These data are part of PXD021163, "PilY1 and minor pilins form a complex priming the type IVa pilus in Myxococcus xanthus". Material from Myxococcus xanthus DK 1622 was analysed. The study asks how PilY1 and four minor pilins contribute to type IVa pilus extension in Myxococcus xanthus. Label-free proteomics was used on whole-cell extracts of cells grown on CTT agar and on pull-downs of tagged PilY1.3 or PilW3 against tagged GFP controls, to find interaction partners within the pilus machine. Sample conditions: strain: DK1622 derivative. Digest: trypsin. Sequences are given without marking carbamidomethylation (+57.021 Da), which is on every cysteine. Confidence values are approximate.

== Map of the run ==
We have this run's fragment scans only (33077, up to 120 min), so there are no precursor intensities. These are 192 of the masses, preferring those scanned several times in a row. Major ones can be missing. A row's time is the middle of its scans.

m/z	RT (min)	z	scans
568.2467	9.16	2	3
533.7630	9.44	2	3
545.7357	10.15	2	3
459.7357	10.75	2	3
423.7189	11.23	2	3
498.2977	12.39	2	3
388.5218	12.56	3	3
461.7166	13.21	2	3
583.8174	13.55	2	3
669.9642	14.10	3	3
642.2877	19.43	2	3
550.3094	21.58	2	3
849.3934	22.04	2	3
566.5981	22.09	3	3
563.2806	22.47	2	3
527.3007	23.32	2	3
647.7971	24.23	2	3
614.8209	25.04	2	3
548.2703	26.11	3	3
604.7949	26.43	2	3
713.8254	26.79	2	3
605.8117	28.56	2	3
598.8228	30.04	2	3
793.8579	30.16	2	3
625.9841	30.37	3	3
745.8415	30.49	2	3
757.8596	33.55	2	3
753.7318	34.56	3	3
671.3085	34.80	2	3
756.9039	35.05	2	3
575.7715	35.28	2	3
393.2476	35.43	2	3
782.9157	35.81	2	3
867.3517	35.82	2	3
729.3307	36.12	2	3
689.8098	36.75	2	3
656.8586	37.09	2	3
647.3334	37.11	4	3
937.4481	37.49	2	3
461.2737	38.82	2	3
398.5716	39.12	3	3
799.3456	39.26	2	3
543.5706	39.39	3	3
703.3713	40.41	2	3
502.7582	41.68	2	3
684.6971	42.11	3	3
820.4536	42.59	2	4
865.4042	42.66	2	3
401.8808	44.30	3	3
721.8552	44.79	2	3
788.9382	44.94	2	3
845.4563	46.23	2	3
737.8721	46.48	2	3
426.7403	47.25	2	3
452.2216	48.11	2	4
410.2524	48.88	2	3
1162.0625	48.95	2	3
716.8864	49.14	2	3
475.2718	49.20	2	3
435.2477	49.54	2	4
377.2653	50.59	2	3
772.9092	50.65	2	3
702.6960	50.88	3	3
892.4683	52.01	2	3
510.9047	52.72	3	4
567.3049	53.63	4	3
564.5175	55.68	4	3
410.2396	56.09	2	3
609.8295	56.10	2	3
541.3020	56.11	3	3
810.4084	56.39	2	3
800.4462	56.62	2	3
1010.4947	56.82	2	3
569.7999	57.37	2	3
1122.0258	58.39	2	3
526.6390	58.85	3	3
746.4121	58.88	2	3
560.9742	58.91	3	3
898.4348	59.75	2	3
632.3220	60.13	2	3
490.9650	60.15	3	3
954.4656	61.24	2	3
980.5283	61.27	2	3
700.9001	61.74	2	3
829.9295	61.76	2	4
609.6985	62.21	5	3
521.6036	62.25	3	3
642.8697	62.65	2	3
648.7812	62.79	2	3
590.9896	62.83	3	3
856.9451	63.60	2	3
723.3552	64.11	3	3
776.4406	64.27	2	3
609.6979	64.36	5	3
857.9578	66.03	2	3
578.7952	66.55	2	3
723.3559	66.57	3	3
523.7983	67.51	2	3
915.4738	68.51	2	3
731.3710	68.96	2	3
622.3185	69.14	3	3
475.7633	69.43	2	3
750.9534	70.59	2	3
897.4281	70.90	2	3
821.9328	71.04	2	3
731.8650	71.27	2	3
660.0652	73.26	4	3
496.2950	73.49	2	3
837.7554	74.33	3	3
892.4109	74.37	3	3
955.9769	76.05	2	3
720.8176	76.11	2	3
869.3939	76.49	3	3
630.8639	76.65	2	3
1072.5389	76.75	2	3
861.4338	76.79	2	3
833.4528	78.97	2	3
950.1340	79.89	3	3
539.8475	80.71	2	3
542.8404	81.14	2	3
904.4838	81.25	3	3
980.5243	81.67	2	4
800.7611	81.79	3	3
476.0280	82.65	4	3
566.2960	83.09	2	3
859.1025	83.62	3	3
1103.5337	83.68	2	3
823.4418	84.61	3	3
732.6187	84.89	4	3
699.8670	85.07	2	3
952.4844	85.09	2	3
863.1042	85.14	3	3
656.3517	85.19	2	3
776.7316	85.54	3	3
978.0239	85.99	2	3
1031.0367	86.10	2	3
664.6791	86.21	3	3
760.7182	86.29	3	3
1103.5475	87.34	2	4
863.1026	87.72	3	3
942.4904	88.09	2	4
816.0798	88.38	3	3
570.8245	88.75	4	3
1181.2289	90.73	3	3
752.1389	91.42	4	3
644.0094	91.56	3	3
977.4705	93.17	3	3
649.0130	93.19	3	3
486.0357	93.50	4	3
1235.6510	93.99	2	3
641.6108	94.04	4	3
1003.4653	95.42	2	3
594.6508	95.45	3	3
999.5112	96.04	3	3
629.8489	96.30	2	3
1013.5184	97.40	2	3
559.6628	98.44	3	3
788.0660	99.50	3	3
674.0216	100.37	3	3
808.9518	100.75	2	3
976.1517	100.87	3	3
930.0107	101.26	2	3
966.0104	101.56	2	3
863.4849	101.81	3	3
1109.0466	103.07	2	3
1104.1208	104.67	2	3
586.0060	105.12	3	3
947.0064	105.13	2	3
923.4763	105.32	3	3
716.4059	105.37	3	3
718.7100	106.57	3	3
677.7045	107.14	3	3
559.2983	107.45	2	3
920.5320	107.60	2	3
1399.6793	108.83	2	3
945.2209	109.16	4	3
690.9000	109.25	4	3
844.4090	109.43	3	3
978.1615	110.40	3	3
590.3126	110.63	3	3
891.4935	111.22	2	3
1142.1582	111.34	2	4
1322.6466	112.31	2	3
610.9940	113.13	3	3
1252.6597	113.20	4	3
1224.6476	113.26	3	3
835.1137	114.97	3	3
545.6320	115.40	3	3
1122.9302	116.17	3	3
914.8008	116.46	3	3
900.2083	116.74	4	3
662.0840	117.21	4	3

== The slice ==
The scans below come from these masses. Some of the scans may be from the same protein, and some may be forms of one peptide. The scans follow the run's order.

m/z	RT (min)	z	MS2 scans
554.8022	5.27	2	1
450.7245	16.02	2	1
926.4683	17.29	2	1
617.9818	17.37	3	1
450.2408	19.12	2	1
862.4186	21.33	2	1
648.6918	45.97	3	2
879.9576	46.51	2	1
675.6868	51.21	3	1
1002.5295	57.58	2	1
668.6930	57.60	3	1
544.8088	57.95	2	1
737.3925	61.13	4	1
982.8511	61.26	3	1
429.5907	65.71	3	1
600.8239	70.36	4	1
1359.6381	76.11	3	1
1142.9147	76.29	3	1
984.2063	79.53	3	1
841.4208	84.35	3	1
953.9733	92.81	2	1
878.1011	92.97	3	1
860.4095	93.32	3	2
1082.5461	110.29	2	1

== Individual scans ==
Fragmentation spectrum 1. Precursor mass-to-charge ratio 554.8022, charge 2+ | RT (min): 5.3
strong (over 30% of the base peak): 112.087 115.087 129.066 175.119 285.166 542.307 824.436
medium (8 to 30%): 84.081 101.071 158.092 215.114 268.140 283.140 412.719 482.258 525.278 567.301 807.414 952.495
Likeliest peptide: GARPGQPAAAGR
P(correct): 90%
Source protein: General secretion pathway protein D (gspD, Q1D9E0)
Fragment annotation: {"175.119": "y1", "542.307": "y6", "824.436": "y9", "412.719": "y9^2+", "129.066": "b2", "285.166": "b3", "567.301": "b6", "158.092": "y1-NH3", "215.114": "y2-NH3", "525.278": "y6-NH3", "807.414": "y9-NH3", "482.258": "y10-NH3^2+", "268.140": "b3-NH3", "101.071": "a2", "283.140": "int(PGQ)", "112.087": "imm. R-NH3"}

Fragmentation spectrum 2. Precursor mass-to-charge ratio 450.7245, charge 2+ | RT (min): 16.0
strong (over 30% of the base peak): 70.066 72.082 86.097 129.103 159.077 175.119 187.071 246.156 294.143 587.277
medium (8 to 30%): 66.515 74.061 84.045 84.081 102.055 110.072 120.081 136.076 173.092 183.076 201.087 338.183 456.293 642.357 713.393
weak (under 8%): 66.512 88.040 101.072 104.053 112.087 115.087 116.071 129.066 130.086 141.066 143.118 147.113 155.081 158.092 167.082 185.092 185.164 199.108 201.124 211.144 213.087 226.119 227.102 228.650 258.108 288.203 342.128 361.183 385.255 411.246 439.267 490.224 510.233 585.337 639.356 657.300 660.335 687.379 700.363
Likeliest peptide: EALPEDAR
P(correct): 99%
Source protein: PLD phosphodiesterase domain-containing protein (MXAN_4280, Q1D4G8)
Fragment annotation: {"175.119": "y1", "246.156": "y2", "361.183": "y3", "490.224": "y4", "587.277": "y5", "294.143": "y5^2+", "700.363": "y6", "201.087": "b2", "158.092": "y1-NH3", "183.076": "b2-H2O", "102.055": "a1", "173.092": "a2", "159.077": "int(DA-CO)", "187.071": "int(DA)", "199.108": "int(PE-CO)", "211.144": "int(LP)", "227.102": "int(PE)", "342.128": "int(PED)", "70.066": "imm. P", "84.045": "imm. E-H2O", "86.097": "imm. L/I", "88.040": "imm. D", "112.087": "imm. R-NH3"}

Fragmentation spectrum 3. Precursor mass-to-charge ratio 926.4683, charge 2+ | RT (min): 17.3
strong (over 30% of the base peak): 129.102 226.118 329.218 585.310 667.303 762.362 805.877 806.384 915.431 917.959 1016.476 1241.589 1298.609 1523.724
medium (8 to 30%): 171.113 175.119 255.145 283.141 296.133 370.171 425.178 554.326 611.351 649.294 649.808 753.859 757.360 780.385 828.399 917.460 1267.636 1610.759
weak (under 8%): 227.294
Likeliest peptide: KISPQGPGATSAGDANAGPR
P(correct): 99%
Source protein: General secretion pathway protein D (gspD, Q1D9E0)
Fragment annotation: {"175.119": "y1", "585.310": "y6", "757.360": "y8", "828.399": "y9", "915.431": "y10", "1016.476": "y11", "1241.589": "y14", "1298.609": "y15", "649.808": "y15^2+", "1610.759": "y18", "805.877": "y18^2+", "329.218": "b3", "554.326": "b5", "611.351": "b6", "1267.636": "b14", "1523.724": "b17", "255.145": "y2-NH3", "753.859": "b17-NH3^2+", "917.460": "precursor-H2O^2+", "917.959": "precursor-NH3^2+", "226.118": "int(PQ)", "283.141": "int(PQG)", "370.171": "int(SPQG)", "806.384": "y18^2+ iso1"}

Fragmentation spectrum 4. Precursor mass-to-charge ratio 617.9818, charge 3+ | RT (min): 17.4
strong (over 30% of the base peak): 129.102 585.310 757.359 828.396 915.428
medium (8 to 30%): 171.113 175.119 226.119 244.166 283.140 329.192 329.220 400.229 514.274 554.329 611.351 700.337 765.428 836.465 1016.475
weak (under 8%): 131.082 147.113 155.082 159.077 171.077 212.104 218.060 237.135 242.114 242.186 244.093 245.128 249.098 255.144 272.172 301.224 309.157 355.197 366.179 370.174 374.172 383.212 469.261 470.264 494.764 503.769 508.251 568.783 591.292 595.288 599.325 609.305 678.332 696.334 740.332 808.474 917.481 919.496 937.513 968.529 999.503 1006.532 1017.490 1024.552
The same neutral mass as scan 3, in a different charge state and at about the same time. Shared peaks include that scan's b5, b6, y1, y6, y8, y9, y10 and y11.
Likeliest peptide: KISPQGPGATSAGDANAGPR
P(correct): 99%
Source protein: General secretion pathway protein D (gspD, Q1D9E0)
Fragment annotation: {"175.119": "y1", "272.172": "y2", "329.192": "y3", "400.229": "y4", "514.274": "y5", "585.310": "y6", "700.337": "y7", "757.359": "y8", "828.396": "y9", "915.428": "y10", "1016.475": "y11", "242.186": "b2", "329.220": "b3", "554.329": "b5", "611.351": "b6", "765.428": "b8", "383.212": "b8^2+", "836.465": "b9", "937.513": "b10", "469.261": "b10^2+", "1024.552": "b11", "255.144": "y2-NH3", "740.332": "y8-NH3", "370.174": "y8-H2O^2+", "919.496": "b10-H2O", "1006.532": "b11-H2O", "503.769": "b11-H2O^2+", "301.224": "a3", "131.082": "int(SA-CO)", "155.082": "int(GP)", "159.077": "int(SA)", "212.104": "int(GPG)", "226.119": "int(PQ)", "244.093": "int(AGD)", "283.140": "int(PQG)", "508.251": "int(PQGPGA)"}

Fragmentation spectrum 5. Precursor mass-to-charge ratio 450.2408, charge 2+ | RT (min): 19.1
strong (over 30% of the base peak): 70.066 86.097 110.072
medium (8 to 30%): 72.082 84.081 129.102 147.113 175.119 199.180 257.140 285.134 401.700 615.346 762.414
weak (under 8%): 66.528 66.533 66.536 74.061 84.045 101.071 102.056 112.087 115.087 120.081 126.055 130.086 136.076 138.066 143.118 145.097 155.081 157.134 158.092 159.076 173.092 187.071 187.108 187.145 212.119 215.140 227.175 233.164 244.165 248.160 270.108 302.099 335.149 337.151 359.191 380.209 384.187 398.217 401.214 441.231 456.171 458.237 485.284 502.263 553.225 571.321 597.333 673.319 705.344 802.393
Likeliest peptide: HFLTPER
P(correct): 99%
Source protein: Queuine tRNA-ribosyltransferase (tgt, Q1D3B4)
Fragment annotation: {"175.119": "y1", "401.214": "y3", "502.263": "y4", "615.346": "y5", "762.414": "y6", "285.134": "b2", "398.217": "b3", "158.092": "y1-NH3", "384.187": "y3-NH3", "597.333": "y5-H2O", "380.209": "b3-H2O", "257.140": "a2", "441.231": "precursor-H2O^2+", "187.145": "int(LT-CO)", "215.140": "int(LT)", "70.066": "imm. P", "74.061": "imm. T", "84.045": "imm. E-H2O", "86.097": "imm. L/I", "102.056": "imm. E", "110.072": "imm. H", "112.087": "imm. R-NH3", "120.081": "imm. F"}

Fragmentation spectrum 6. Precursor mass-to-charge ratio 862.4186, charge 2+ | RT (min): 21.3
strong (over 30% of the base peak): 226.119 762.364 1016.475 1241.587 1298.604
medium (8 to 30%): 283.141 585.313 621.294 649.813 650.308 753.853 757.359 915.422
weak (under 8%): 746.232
Relative to scan 3, the neutral mass is about 128.10 Da lighter. Recurring here: that scan's y6, y8, y10, y11, y14, y15 and y15^2+.
Likeliest peptide: ISPQGPGATSAGDANAGPR
P(correct): 90%
Source protein: General secretion pathway protein D (gspD, Q1D9E0)
Fragment annotation: {"585.313": "y6", "757.359": "y8", "915.422": "y10", "1016.475": "y11", "1241.587": "y14", "621.294": "y14^2+", "1298.604": "y15", "649.813": "y15^2+", "762.364": "y17^2+", "753.853": "y17-NH3^2+", "226.119": "int(PQ)", "283.141": "int(PQG)"}

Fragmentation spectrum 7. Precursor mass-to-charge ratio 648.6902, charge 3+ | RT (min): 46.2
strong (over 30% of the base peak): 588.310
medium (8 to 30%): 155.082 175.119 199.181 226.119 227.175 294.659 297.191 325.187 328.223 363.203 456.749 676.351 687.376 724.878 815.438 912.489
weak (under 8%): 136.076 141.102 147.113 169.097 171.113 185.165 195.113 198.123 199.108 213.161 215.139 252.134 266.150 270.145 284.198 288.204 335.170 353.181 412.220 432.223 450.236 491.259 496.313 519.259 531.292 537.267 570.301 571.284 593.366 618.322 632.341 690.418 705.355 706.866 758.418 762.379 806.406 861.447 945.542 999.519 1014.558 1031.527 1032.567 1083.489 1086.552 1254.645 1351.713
Likeliest peptide: IITPAPPPASSPGAVPSTQR
P(correct): 99%
Source protein: General secretion pathway protein D (gspD, Q1D9E0)
Fragment annotation: {"175.119": "y1", "491.259": "y4", "588.310": "y5", "294.659": "y5^2+", "687.376": "y6", "758.418": "y7", "815.438": "y8", "912.489": "y9", "456.749": "y9^2+", "999.519": "y10", "1086.552": "y11", "1254.645": "y13", "676.351": "y14^2+", "724.878": "y15^2+", "227.175": "b2", "328.223": "b3", "496.313": "b5", "593.366": "b6", "690.418": "b7", "945.542": "b10", "1032.567": "b11", "570.301": "y5-H2O", "571.284": "y5-NH3", "1014.558": "b11-H2O", "199.181": "a2", "141.102": "int(PA-CO)", "155.082": "int(PG)", "169.097": "int(PA)", "171.113": "int(AV)", "195.113": "int(PP)", "199.108": "int(TP)", "215.139": "int(IT)", "226.119": "int(PGA)", "252.134": "int(TPA-H2O)", "266.150": "int(PAP)", "270.145": "int(TPA)", "325.187": "int(PGAV)", "353.181": "int(PPAS)", "363.203": "int(PAPP)", "450.236": "int(PPPAS)", "531.292": "int(PAPPPA)", "537.267": "int(PPPASS)"}

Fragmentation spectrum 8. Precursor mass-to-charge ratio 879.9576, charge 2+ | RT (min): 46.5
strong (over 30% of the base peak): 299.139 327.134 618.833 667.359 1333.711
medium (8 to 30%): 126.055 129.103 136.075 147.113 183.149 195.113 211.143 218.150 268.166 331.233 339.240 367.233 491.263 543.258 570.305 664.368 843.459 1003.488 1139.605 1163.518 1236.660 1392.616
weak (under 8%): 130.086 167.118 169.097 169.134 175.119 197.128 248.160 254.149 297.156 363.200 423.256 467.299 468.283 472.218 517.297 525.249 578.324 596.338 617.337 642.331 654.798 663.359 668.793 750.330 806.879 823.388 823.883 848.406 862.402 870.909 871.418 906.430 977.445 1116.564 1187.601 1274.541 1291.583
Likeliest peptide: YYVPPPAQPTQADIAK
P(correct): 99%
Source protein: Uncharacterized protein (MXAN_5987, Q1CZQ1)
Fragment annotation: {"147.113": "y1", "218.150": "y2", "331.233": "y3", "517.297": "y5", "843.459": "y8", "1139.605": "y11", "570.305": "y11^2+", "1236.660": "y12", "618.833": "y12^2+", "1333.711": "y13", "667.359": "y13^2+", "327.134": "b2", "129.103": "y1-H2O", "130.086": "y1-NH3", "299.139": "a2", "167.118": "int(PP-CO)", "169.097": "int(PA)", "169.134": "int(VP-CO)", "195.113": "int(PP)", "197.128": "int(VP)", "297.156": "int(PAQ)", "363.200": "int(PPPA)", "491.263": "int(PPPAQ)", "136.075": "imm. Y"}

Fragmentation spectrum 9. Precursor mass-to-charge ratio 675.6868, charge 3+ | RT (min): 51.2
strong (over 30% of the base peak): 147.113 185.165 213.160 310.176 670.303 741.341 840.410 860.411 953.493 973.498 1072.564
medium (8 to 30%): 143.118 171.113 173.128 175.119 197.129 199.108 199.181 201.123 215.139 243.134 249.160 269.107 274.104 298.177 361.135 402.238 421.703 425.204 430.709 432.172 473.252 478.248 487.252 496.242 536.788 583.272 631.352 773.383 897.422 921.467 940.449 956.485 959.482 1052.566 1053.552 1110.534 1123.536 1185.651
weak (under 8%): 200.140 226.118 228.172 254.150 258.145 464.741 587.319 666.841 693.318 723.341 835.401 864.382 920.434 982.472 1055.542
Likeliest peptide: ISADKGSNSLVIVASSADYK
P(correct): 99%
Source protein: General secretion pathway protein D (gspD, Q1D9E0)
Fragment annotation: {"147.113": "y1", "310.176": "y2", "425.204": "y3", "496.242": "y4", "583.272": "y5", "670.303": "y6", "741.341": "y7", "840.410": "y8", "953.493": "y9", "1052.566": "y10", "956.485": "y19^2+", "201.123": "b2", "258.145": "b5^2+", "773.383": "b8", "860.411": "b9", "430.709": "b9^2+", "973.498": "b10", "487.252": "b10^2+", "1072.564": "b11", "536.788": "b11^2+", "1185.651": "b12", "254.150": "b3-H2O", "421.703": "b9-H2O^2+", "478.248": "b10-H2O^2+", "1055.542": "b11-NH3", "173.128": "a2", "143.118": "int(VA-CO)", "171.113": "int(VA)", "185.165": "int(LV-CO)", "213.160": "int(LV)", "274.104": "int(SAD)", "361.135": "int(SSAD)"}

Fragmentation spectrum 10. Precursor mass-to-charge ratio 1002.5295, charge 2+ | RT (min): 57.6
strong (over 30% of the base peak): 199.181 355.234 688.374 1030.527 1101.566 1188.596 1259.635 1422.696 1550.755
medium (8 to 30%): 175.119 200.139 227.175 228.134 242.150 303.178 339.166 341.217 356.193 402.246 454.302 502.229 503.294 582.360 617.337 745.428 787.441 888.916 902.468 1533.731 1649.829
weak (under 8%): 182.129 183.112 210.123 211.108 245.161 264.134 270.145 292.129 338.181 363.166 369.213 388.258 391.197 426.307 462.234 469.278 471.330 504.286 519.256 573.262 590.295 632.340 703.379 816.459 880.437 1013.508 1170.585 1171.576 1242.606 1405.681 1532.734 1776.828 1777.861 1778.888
Likeliest peptide: IIQVQYASAQDVANTVQR
P(correct): 99%
Source protein: General secretion pathway protein D (gspD, Q1D9E0)
Fragment annotation: {"175.119": "y1", "303.178": "y2", "402.246": "y3", "503.294": "y4", "617.337": "y5", "688.374": "y6", "787.441": "y7", "902.468": "y8", "1030.527": "y9", "1101.566": "y10", "1188.596": "y11", "1259.635": "y12", "1422.696": "y13", "1550.755": "y14", "1649.829": "y15", "227.175": "b2", "355.234": "b3", "454.302": "b4", "582.360": "b5", "745.428": "b6", "816.459": "b7", "1013.508": "y9-NH3", "1170.585": "y11-H2O", "1171.576": "y11-NH3", "1242.606": "y12-NH3", "1405.681": "y13-NH3", "1532.734": "y14-H2O", "1533.731": "y14-NH3", "880.437": "y16-H2O^2+", "199.181": "a2", "426.307": "a4", "200.139": "int(QV-CO)", "228.134": "int(QV)", "242.150": "int(IQ)", "264.134": "int(QY-CO)", "292.129": "int(QY)", "341.217": "int(IQV)", "356.193": "int(QVQ)", "363.166": "int(QYA)", "391.197": "int(VQY)", "462.234": "int(VQYA)", "469.278": "int(IQVQ)", "519.256": "int(QVQY)"}

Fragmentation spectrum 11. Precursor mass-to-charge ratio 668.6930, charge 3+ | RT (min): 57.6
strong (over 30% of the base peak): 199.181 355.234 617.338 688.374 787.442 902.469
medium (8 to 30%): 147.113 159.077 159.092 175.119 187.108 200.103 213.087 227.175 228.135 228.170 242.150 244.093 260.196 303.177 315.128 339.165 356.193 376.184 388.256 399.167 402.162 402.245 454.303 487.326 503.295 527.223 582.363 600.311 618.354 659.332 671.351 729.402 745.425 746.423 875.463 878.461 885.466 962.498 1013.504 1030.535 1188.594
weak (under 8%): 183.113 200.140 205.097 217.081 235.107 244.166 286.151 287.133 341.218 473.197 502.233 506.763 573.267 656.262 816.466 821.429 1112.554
The same neutral mass as scan 10, at another charge and at about the same time. Shared peaks include scan 10's y3, y4, y5, y6, y7, y8, y9 and y11.
Likeliest peptide: IIQVQYASAQDVANTVQR
P(correct): 90%
Source protein: General secretion pathway protein D (gspD, Q1D9E0)
Fragment annotation: {"175.119": "y1", "303.177": "y2", "402.245": "y3", "503.295": "y4", "617.338": "y5", "688.374": "y6", "787.442": "y7", "902.469": "y8", "1030.535": "y9", "1188.594": "y11", "227.175": "b2", "355.234": "b3", "454.303": "b4", "582.363": "b5", "745.425": "b6", "816.466": "b7", "286.151": "y2-NH3", "600.311": "y5-NH3", "671.351": "y6-NH3", "1013.504": "y9-NH3", "506.763": "y9-H2O^2+", "199.181": "a2", "159.077": "int(AS)", "200.103": "int(AQ)", "200.140": "int(QV-CO)", "228.135": "int(QV)", "235.107": "int(YA)", "242.150": "int(IQ)", "244.093": "int(QD)", "287.133": "int(SAQ)", "315.128": "int(AQD)", "341.218": "int(IQV)", "356.193": "int(QVQ)", "402.162": "int(SAQD)"}

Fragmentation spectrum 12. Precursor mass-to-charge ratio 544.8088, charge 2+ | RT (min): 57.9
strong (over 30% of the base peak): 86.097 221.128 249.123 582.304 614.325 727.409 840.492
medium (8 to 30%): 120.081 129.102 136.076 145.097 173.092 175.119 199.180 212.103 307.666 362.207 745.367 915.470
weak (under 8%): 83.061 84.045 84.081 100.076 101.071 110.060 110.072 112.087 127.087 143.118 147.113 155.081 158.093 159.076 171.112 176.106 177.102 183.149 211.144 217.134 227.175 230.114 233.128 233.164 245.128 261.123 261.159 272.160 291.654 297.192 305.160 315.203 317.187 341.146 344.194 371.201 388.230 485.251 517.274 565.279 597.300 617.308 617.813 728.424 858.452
Likeliest peptide: TFILPENVR
P(correct): 99%
Source protein: General secretion pathway protein D (gspD, Q1D9E0)
Fragment annotation: {"175.119": "y1", "388.230": "y3", "517.274": "y4", "614.325": "y5", "307.666": "y5^2+", "727.409": "y6", "840.492": "y7", "249.123": "b2", "362.207": "b3", "158.093": "y1-NH3", "371.201": "y3-NH3", "597.300": "y5-NH3", "344.194": "b3-H2O", "221.128": "a2", "183.149": "int(LP-CO)", "199.180": "int(IL-CO)", "211.144": "int(LP)", "227.175": "int(IL)", "233.164": "int(FI-CO)", "261.159": "int(FI)", "341.146": "int(PEN)", "84.045": "imm. E-H2O", "86.097": "imm. L/I", "112.087": "imm. R-NH3", "120.081": "imm. F"}

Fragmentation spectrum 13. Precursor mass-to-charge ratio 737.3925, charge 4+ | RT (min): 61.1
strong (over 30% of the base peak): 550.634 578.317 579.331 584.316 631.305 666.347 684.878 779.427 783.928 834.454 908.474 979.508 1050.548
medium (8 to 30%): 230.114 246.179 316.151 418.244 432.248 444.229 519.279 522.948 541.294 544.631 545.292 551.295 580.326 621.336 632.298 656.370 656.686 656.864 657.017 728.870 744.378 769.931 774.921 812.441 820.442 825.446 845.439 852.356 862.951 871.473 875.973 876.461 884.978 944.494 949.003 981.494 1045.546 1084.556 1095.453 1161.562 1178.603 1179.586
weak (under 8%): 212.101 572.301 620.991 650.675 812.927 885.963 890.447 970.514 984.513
Likeliest peptide: GRTPVPARPPGAPGGPTTTQAAELFSGEVK
P(correct): 99%
Source protein: General secretion pathway protein D (gspD, Q1D9E0)
Fragment annotation: {"246.179": "y2", "432.248": "y4", "519.279": "y5", "666.347": "y6", "779.427": "y7", "908.474": "y8", "979.508": "y9", "1050.548": "y10", "1178.603": "y11", "418.244": "b8^2+", "579.331": "b12^2+", "656.370": "b14^2+", "684.878": "b15^2+", "783.928": "b17^2+", "522.948": "b17^3+", "834.454": "b18^2+", "884.978": "b19^2+", "949.003": "b20^2+", "984.513": "b21^2+", "656.686": "b21^3+", "1084.556": "b23^2+", "890.447": "y8-H2O", "1161.562": "y11-NH3", "774.921": "b17-H2O^2+", "825.446": "b18-H2O^2+", "875.973": "b19-H2O^2+", "876.461": "b19-NH3^2+", "212.101": "int(PGG)", "230.114": "int(TQ)", "657.017": "b21^3+ iso1"}

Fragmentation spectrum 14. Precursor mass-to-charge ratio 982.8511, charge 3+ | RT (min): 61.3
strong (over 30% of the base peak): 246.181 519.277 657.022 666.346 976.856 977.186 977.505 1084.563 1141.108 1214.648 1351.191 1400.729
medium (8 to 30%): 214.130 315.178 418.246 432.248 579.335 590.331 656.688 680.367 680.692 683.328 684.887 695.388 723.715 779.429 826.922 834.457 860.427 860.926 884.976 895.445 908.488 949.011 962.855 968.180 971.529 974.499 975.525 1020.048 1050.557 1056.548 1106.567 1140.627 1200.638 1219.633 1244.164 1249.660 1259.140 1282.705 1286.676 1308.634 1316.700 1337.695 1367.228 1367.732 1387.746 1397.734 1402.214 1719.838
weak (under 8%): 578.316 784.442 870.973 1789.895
Same neutral mass as scan 13, at another charge and at about the same time. The peaks in common include that scan's b23^2+, y2, y4, y5, y6, y7, y8 and y10.
Likeliest peptide: GRTPVPARPPGAPGGPTTTQAAELFSGEVK
P(correct): 99%
Source protein: General secretion pathway protein D (gspD, Q1D9E0)
Fragment annotation: {"246.181": "y2", "432.248": "y4", "519.277": "y5", "666.346": "y6", "779.429": "y7", "908.488": "y8", "1050.557": "y10", "1789.895": "y18", "895.445": "y18^2+", "1056.548": "y22^2+", "1316.700": "y27^2+", "1367.228": "y28^2+", "214.130": "b2", "315.178": "b3", "418.246": "b8^2+", "579.335": "b12^2+", "684.887": "b15^2+", "834.457": "b18^2+", "884.976": "b19^2+", "949.011": "b20^2+", "1020.048": "b22^2+", "1084.563": "b23^2+", "1141.108": "b24^2+", "1214.648": "b25^2+", "1286.676": "b27^2+", "1351.191": "b28^2+", "1400.729": "b29^2+", "1259.140": "y26-H2O^2+", "590.331": "b6-H2O", "1140.627": "b12-NH3", "975.525": "b21-H2O^2+", "1249.660": "b26-NH3^2+", "976.856": "precursor-H2O^3+", "977.186": "precursor-NH3^3+", "1367.732": "y28^2+ iso1"}

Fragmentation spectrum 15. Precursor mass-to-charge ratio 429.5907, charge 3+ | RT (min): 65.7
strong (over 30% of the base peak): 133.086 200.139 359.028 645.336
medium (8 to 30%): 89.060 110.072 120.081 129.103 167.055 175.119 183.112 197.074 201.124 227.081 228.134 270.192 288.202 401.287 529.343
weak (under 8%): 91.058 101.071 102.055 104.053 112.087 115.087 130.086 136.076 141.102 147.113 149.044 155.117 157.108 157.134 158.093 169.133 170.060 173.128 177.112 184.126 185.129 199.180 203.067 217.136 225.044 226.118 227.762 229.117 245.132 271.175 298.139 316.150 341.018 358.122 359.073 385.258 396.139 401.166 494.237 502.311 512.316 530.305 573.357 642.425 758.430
Likeliest peptide: RLPYDLQLIR
P(correct): 99%
Source protein: PLD phosphodiesterase domain-containing protein (MXAN_4280, Q1D4G8)
Fragment annotation: {"175.119": "y1", "288.202": "y2", "401.287": "y3", "529.343": "y4", "642.425": "y5", "270.192": "b2", "184.126": "b3^2+", "530.305": "b4", "645.336": "b5", "758.430": "b6", "157.108": "y1-H2O", "158.093": "y1-NH3", "271.175": "y2-NH3", "512.316": "y4-NH3", "502.311": "a4", "101.071": "imm. Q", "112.087": "imm. R-NH3", "136.076": "imm. Y"}

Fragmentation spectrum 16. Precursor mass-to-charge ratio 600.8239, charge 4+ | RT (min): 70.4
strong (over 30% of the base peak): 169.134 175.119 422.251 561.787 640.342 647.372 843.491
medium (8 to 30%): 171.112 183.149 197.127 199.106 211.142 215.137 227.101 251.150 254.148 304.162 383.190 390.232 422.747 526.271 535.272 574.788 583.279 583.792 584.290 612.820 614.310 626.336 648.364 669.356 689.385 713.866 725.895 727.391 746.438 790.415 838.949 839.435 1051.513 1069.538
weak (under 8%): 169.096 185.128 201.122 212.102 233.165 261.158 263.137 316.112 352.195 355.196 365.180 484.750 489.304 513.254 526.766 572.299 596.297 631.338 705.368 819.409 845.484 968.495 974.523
Likeliest peptide: LHTPHGPVETPIFMPVGTVGSVK
P(correct): 99%
Source protein: Queuine tRNA-ribosyltransferase (tgt, Q1D3B4)
Fragment annotation: {"390.232": "y4", "489.304": "y5", "647.372": "y7", "746.438": "y8", "843.491": "y9", "422.251": "y9^2+", "974.523": "y10", "251.150": "b2", "352.195": "b3", "968.495": "b9", "484.750": "b9^2+", "1069.538": "b10", "535.272": "b10^2+", "583.792": "b11^2+", "640.342": "b12^2+", "713.866": "b13^2+", "1051.513": "b10-H2O", "526.271": "b10-H2O^2+", "574.788": "b11-H2O^2+", "631.338": "b12-H2O^2+", "169.134": "int(PV-CO)", "171.112": "int(TP-CO)", "183.149": "int(PI-CO)", "197.127": "int(PV)", "199.106": "int(TP)", "201.122": "int(TV)", "211.142": "int(PI)", "233.165": "int(IF-CO)", "254.148": "int(GPV)", "261.158": "int(IF)", "355.196": "int(PVGT)", "383.190": "int(GPVE)", "584.290": "b11^2+ iso1"}

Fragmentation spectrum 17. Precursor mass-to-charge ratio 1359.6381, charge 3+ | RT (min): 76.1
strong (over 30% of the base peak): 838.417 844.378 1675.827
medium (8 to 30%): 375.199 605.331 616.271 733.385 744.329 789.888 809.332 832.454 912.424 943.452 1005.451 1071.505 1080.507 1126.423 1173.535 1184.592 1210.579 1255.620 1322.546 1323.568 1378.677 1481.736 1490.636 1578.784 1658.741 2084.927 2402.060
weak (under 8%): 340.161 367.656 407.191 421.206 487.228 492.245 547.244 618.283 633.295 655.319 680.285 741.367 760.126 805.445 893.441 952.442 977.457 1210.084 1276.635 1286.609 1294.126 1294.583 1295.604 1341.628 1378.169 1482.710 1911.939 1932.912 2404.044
Likeliest peptide: EGMPPPDGSEEPVPAPAPQNFEQPPPEAIQVPEAGDAER
P(correct): 90%
Source protein: General secretion pathway protein D (gspD, Q1D9E0)
Fragment annotation: {"375.199": "y3", "547.244": "y5", "618.283": "y6", "844.378": "y8", "943.452": "y9", "1071.505": "y10", "1184.592": "y11", "1255.620": "y12", "1481.736": "y14", "741.367": "y14^2+", "1578.784": "y15", "789.888": "y15^2+", "1675.827": "y16", "838.417": "y16^2+", "1932.912": "y18", "1210.084": "y22^2+", "1294.126": "y24^2+", "1378.169": "y26^2+", "1126.423": "b11", "1322.546": "b13", "1490.636": "b15", "1658.741": "b17", "2402.060": "b23", "893.441": "y17-H2O^2+", "340.161": "int(PQN)", "407.191": "int(PPPD)", "421.206": "int(PPPE)", "487.228": "int(PQNF)", "492.245": "int(PPPEA)", "605.331": "int(PPPEAI)", "616.271": "int(PQNFE)", "655.319": "int(PAPQNF)", "744.329": "int(PQNFEQ)", "1210.579": "y22^2+ iso1", "1378.677": "y26^2+ iso1"}

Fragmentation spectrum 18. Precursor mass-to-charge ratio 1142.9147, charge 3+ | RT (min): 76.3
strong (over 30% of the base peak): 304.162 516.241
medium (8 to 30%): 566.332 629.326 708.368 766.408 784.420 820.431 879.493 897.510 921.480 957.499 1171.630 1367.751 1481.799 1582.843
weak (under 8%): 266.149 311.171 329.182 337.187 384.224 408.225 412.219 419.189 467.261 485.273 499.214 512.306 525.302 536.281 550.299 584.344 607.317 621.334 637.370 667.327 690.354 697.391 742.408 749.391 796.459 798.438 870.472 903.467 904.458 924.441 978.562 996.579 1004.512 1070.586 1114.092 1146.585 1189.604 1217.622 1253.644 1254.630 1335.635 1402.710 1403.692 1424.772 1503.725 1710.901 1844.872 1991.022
Likeliest peptide: NVPPAAAQATPQAGQGQEGATGGPVTLSQIIPDER
P(correct): 99%
Source protein: General secretion pathway protein D (gspD, Q1D9E0)
Fragment annotation: {"304.162": "y2", "419.189": "y3", "516.241": "y4", "629.326": "y5", "742.408": "y6", "870.472": "y7", "957.499": "y8", "1070.586": "y9", "1171.630": "y10", "1367.751": "y12", "1424.772": "y13", "1481.799": "y14", "1582.843": "y15", "1710.901": "y17", "1253.644": "y25^2+", "1403.692": "y28^2+", "311.171": "b3", "408.225": "b4", "550.299": "b6", "621.334": "b7", "749.391": "b8", "820.431": "b9", "921.480": "b10", "1146.585": "b12", "1217.622": "b13", "1402.710": "b15", "1844.872": "b20", "499.214": "y4-NH3", "1004.512": "y20-NH3^2+", "903.467": "b10-H2O", "904.458": "b10-NH3", "266.149": "int(PPA)", "329.182": "int(LSQ)", "337.187": "int(PPAA)", "536.281": "int(PPAAAQ)"}

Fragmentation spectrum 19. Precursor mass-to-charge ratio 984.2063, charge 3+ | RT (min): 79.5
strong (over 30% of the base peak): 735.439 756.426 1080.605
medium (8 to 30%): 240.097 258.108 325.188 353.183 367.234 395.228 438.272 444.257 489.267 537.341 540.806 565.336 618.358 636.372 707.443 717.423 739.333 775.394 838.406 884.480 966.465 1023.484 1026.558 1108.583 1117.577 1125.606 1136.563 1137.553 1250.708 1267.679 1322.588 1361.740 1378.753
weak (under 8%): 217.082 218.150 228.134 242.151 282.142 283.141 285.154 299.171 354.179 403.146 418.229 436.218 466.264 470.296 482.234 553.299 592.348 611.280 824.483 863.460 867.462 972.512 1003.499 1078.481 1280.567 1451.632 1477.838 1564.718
Likeliest peptide: PTPVGLAVPGQAQEQVQGLPVQPAVAAEAK
P(correct): 90%
Fragment annotation: {"218.150": "y2", "418.229": "y4", "489.267": "y5", "756.426": "y8", "884.480": "y9", "1080.605": "y11", "540.806": "y11^2+", "1250.708": "y13", "1378.753": "y14", "1477.838": "y15", "1108.583": "y22^2+", "395.228": "b4", "565.336": "b6", "636.372": "b7", "735.439": "b8", "867.462": "y9-NH3", "1361.740": "y14-NH3", "618.358": "b7-H2O", "717.423": "b8-H2O", "367.234": "a4", "537.341": "a6", "707.443": "a8", "228.134": "int(QV)", "240.097": "int(QE-H2O)", "242.151": "int(GLA)", "258.108": "int(QE)", "283.141": "int(PGQ)", "285.154": "int(VQG)", "299.171": "int(QGL)", "325.188": "int(PVQ)", "354.179": "int(PGQA)", "438.272": "int(LPVQ)", "482.234": "int(PGQAQ)", "592.348": "int(PVQPAV)", "611.280": "int(PGQAQE)"}

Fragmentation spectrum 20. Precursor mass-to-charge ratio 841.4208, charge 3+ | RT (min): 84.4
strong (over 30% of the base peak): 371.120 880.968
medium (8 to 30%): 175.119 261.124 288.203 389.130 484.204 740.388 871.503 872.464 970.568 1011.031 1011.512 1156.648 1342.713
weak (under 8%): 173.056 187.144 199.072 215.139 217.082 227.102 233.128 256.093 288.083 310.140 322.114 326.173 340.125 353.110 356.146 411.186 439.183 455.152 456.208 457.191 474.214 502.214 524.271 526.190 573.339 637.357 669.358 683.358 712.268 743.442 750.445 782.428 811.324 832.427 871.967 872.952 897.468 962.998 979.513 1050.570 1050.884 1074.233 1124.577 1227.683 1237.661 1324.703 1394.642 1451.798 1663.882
Likeliest peptide: DGDTIPYPPDTIIINDVGSNIHR
P(correct): 99%
Source protein: General secretion pathway protein D (gspD, Q1D9E0)
Fragment annotation: {"175.119": "y1", "683.358": "y6", "782.428": "y7", "1124.577": "y10", "1237.661": "y11", "1451.798": "y13", "1663.882": "y15", "880.968": "y16^2+", "1011.031": "y18^2+", "173.056": "b2", "288.083": "b3", "389.130": "b4", "502.214": "b5", "871.967": "y16-H2O^2+", "371.120": "b4-H2O", "484.204": "b5-H2O", "187.144": "int(TI-CO)", "199.072": "int(DT-H2O)", "215.139": "int(TI)", "217.082": "int(DT)", "233.128": "int(PY-CO)", "261.124": "int(PY)", "310.140": "int(PPD)", "411.186": "int(PPDT)", "524.271": "int(PPDTI)", "637.357": "int(PPDTII)", "872.464": "y16-H2O^2+ iso1"}

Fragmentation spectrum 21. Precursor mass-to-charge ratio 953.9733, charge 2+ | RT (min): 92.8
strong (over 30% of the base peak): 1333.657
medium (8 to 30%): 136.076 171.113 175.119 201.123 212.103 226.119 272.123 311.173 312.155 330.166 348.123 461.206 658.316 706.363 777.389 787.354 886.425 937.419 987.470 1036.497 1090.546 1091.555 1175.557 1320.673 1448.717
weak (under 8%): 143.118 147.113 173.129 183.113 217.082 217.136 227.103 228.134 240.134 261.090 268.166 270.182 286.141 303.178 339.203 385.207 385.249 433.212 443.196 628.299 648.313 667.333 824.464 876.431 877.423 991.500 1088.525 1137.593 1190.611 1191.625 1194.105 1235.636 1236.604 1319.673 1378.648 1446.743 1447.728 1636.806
Likeliest peptide: LSEMLPSLVCAPFESAR
P(correct): 99%
Source protein: PLD phosphodiesterase domain-containing protein (MXAN_4280, Q1D4G8)
Fragment annotation: {"175.119": "y1", "777.389": "y7", "937.419": "y8", "1036.497": "y9", "1236.604": "y11", "1333.657": "y12", "667.333": "y12^2+", "1446.743": "y13", "201.123": "b2", "330.166": "b3", "461.206": "b4", "183.113": "b2-H2O", "312.155": "b3-H2O", "443.196": "b4-H2O", "173.129": "a2", "433.212": "a4", "217.082": "int(SE)", "261.090": "int(EM)", "348.123": "int(SEM)"}

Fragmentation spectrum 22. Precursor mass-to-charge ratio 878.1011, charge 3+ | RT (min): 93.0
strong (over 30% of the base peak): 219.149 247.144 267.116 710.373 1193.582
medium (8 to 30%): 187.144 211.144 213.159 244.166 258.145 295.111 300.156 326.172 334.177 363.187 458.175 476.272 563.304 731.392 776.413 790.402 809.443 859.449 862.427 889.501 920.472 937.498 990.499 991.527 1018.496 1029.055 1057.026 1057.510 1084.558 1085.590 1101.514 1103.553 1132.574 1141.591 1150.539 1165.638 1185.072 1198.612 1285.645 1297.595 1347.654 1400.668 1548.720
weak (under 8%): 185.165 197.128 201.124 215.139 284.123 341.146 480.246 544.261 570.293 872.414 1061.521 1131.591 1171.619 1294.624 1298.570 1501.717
Likeliest peptide: FVSWNRPMLTDSGGFQVFSLSEK
P(correct): 99%
Source protein: Queuine tRNA-ribosyltransferase (tgt, Q1D3B4)
Fragment annotation: {"363.187": "y3", "476.272": "y4", "563.304": "y5", "710.373": "y6", "809.443": "y7", "937.498": "y8", "1084.558": "y9", "1141.591": "y10", "1198.612": "y11", "1285.645": "y12", "1400.668": "y13", "1501.717": "y14", "1057.026": "y19^2+", "1193.582": "y21^2+", "247.144": "b2", "334.177": "b3", "790.402": "b6", "1018.496": "b8", "1347.654": "b11", "1548.720": "b14", "258.145": "y2-H2O", "920.472": "y8-NH3", "1185.072": "y21-NH3^2+", "219.149": "a2", "990.499": "a8", "187.144": "int(LT-CO)", "197.128": "int(LT-H2O)", "201.124": "int(SL)", "215.139": "int(LT)", "544.261": "int(SWNR)"}

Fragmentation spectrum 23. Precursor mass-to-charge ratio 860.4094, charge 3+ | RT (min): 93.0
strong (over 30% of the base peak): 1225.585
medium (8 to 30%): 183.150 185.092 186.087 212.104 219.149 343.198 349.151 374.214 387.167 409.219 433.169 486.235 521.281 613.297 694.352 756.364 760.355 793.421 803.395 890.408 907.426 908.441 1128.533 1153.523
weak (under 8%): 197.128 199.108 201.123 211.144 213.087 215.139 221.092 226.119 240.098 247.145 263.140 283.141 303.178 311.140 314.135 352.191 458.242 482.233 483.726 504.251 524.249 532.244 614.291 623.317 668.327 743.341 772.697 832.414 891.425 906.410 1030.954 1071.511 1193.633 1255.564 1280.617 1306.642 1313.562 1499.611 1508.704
Likeliest peptide: QQFVEQFYGQVPGYDVAVDFSR
P(correct): 99%
Source protein: General secretion pathway protein D (gspD, Q1D9E0)
Fragment annotation: {"409.219": "y3", "524.249": "y4", "623.317": "y5", "694.352": "y6", "793.421": "y7", "908.441": "y8", "1071.511": "y9", "1128.533": "y10", "1225.585": "y11", "613.297": "y11^2+", "760.355": "b6", "907.426": "b7", "1255.564": "b10", "1508.704": "b13", "891.425": "y8-NH3", "1306.642": "y12-H2O", "240.098": "b2-NH3", "387.167": "b3-NH3", "486.235": "b4-NH3", "614.291": "b5-H2O", "743.341": "b6-NH3", "890.408": "b7-NH3", "186.087": "int(GQ)", "197.128": "int(VP)", "219.149": "int(FV-CO)", "221.092": "int(YG)", "247.145": "int(FV)", "311.140": "int(FY)", "349.151": "int(YGQ)", "433.169": "int(PGYD)", "532.244": "int(PGYDV)"}

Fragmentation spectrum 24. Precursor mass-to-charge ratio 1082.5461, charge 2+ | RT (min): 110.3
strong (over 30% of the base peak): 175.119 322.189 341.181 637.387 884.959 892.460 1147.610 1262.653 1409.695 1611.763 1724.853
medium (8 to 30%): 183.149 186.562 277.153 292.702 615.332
Likeliest peptide: SGPVVLSDFDLAAAGAELEFR
P(correct): 90%
Source protein: PLD phosphodiesterase domain-containing protein (MXAN_4280, Q1D4G8)
Fragment annotation: {"175.119": "y1", "322.189": "y2", "892.460": "y8", "1147.610": "y11", "1262.653": "y12", "1409.695": "y13", "1611.763": "y15", "1724.853": "y16", "341.181": "b4"}

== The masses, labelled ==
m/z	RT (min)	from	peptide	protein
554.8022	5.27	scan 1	GARPGQPAAAGR	gspD
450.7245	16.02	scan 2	EALPEDAR	PLD phosphodiesterase domain-containing protein (Q1D4G8)
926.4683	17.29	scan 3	KISPQGPGATSAGDANAGPR	gspD
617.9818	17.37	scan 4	KISPQGPGATSAGDANAGPR	gspD
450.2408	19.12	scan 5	HFLTPER	tgt
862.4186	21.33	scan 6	ISPQGPGATSAGDANAGPR	gspD
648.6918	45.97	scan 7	IITPAPPPASSPGAVPSTQR	gspD
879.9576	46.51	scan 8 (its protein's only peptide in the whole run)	YYVPPPAQPTQADIAK	Uncharacterized protein (Q1CZQ1) (rests on one peptide)
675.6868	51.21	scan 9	ISADKGSNSLVIVASSADYK	gspD
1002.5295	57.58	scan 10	IIQVQYASAQDVANTVQR	gspD
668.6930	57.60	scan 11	IIQVQYASAQDVANTVQR	gspD
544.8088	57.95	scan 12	TFILPENVR	gspD
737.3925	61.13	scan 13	GRTPVPARPPGAPGGPTTTQAAELFSGEVK	gspD
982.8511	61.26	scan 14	GRTPVPARPPGAPGGPTTTQAAELFSGEVK	gspD
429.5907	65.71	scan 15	RLPYDLQLIR	PLD phosphodiesterase domain-containing protein (Q1D4G8)
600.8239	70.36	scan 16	LHTPHGPVETPIFMPVGTVGSVK	tgt
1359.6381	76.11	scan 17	EGMPPPDGSEEPVPAPAPQNFEQPPPEAIQVPEAGDAER	gspD
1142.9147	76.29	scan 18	NVPPAAAQATPQAGQGQEGATGGPVTLSQIIPDER	gspD
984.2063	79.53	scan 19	PTPVGLAVPGQAQEQVQGLPVQPAVAAEAK	-
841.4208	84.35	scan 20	DGDTIPYPPDTIIINDVGSNIHR	gspD
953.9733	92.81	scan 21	LSEMLPSLVCAPFESAR	PLD phosphodiesterase domain-containing protein (Q1D4G8)
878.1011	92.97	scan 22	FVSWNRPMLTDSGGFQVFSLSEK	tgt
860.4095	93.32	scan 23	QQFVEQFYGQVPGYDVAVDFSR	gspD
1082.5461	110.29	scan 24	SGPVVLSDFDLAAAGAELEFR	PLD phosphodiesterase domain-containing protein (Q1D4G8)

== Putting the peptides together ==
- Scans 1, 3, 4, 6, 7, 9, 10, 11, 12, 13, 14, 17, 18, 20 and 23: 12 peptides of General secretion pathway protein D (gspD, Q1D9E0). These scans cover residues 35-54, 91-99, 196-218, 237-254, 260-306, 369-418, 726-747, 778-797 and 813-851 of its 863 residues.
- Scans 2, 15, 21 and 24: 4 peptides of PLD phosphodiesterase domain-containing protein (MXAN_4280, Q1D4G8). These scans cover residues 83-92, 208-215, 443-459 and 520-540 of its 731 residues.
- Scans 5, 16 and 22: 3 peptides of Queuine tRNA-ribosyltransferase (tgt, Q1D3B4). These scans cover residues 21-43, 83-105 and 124-130 of its 378 residues.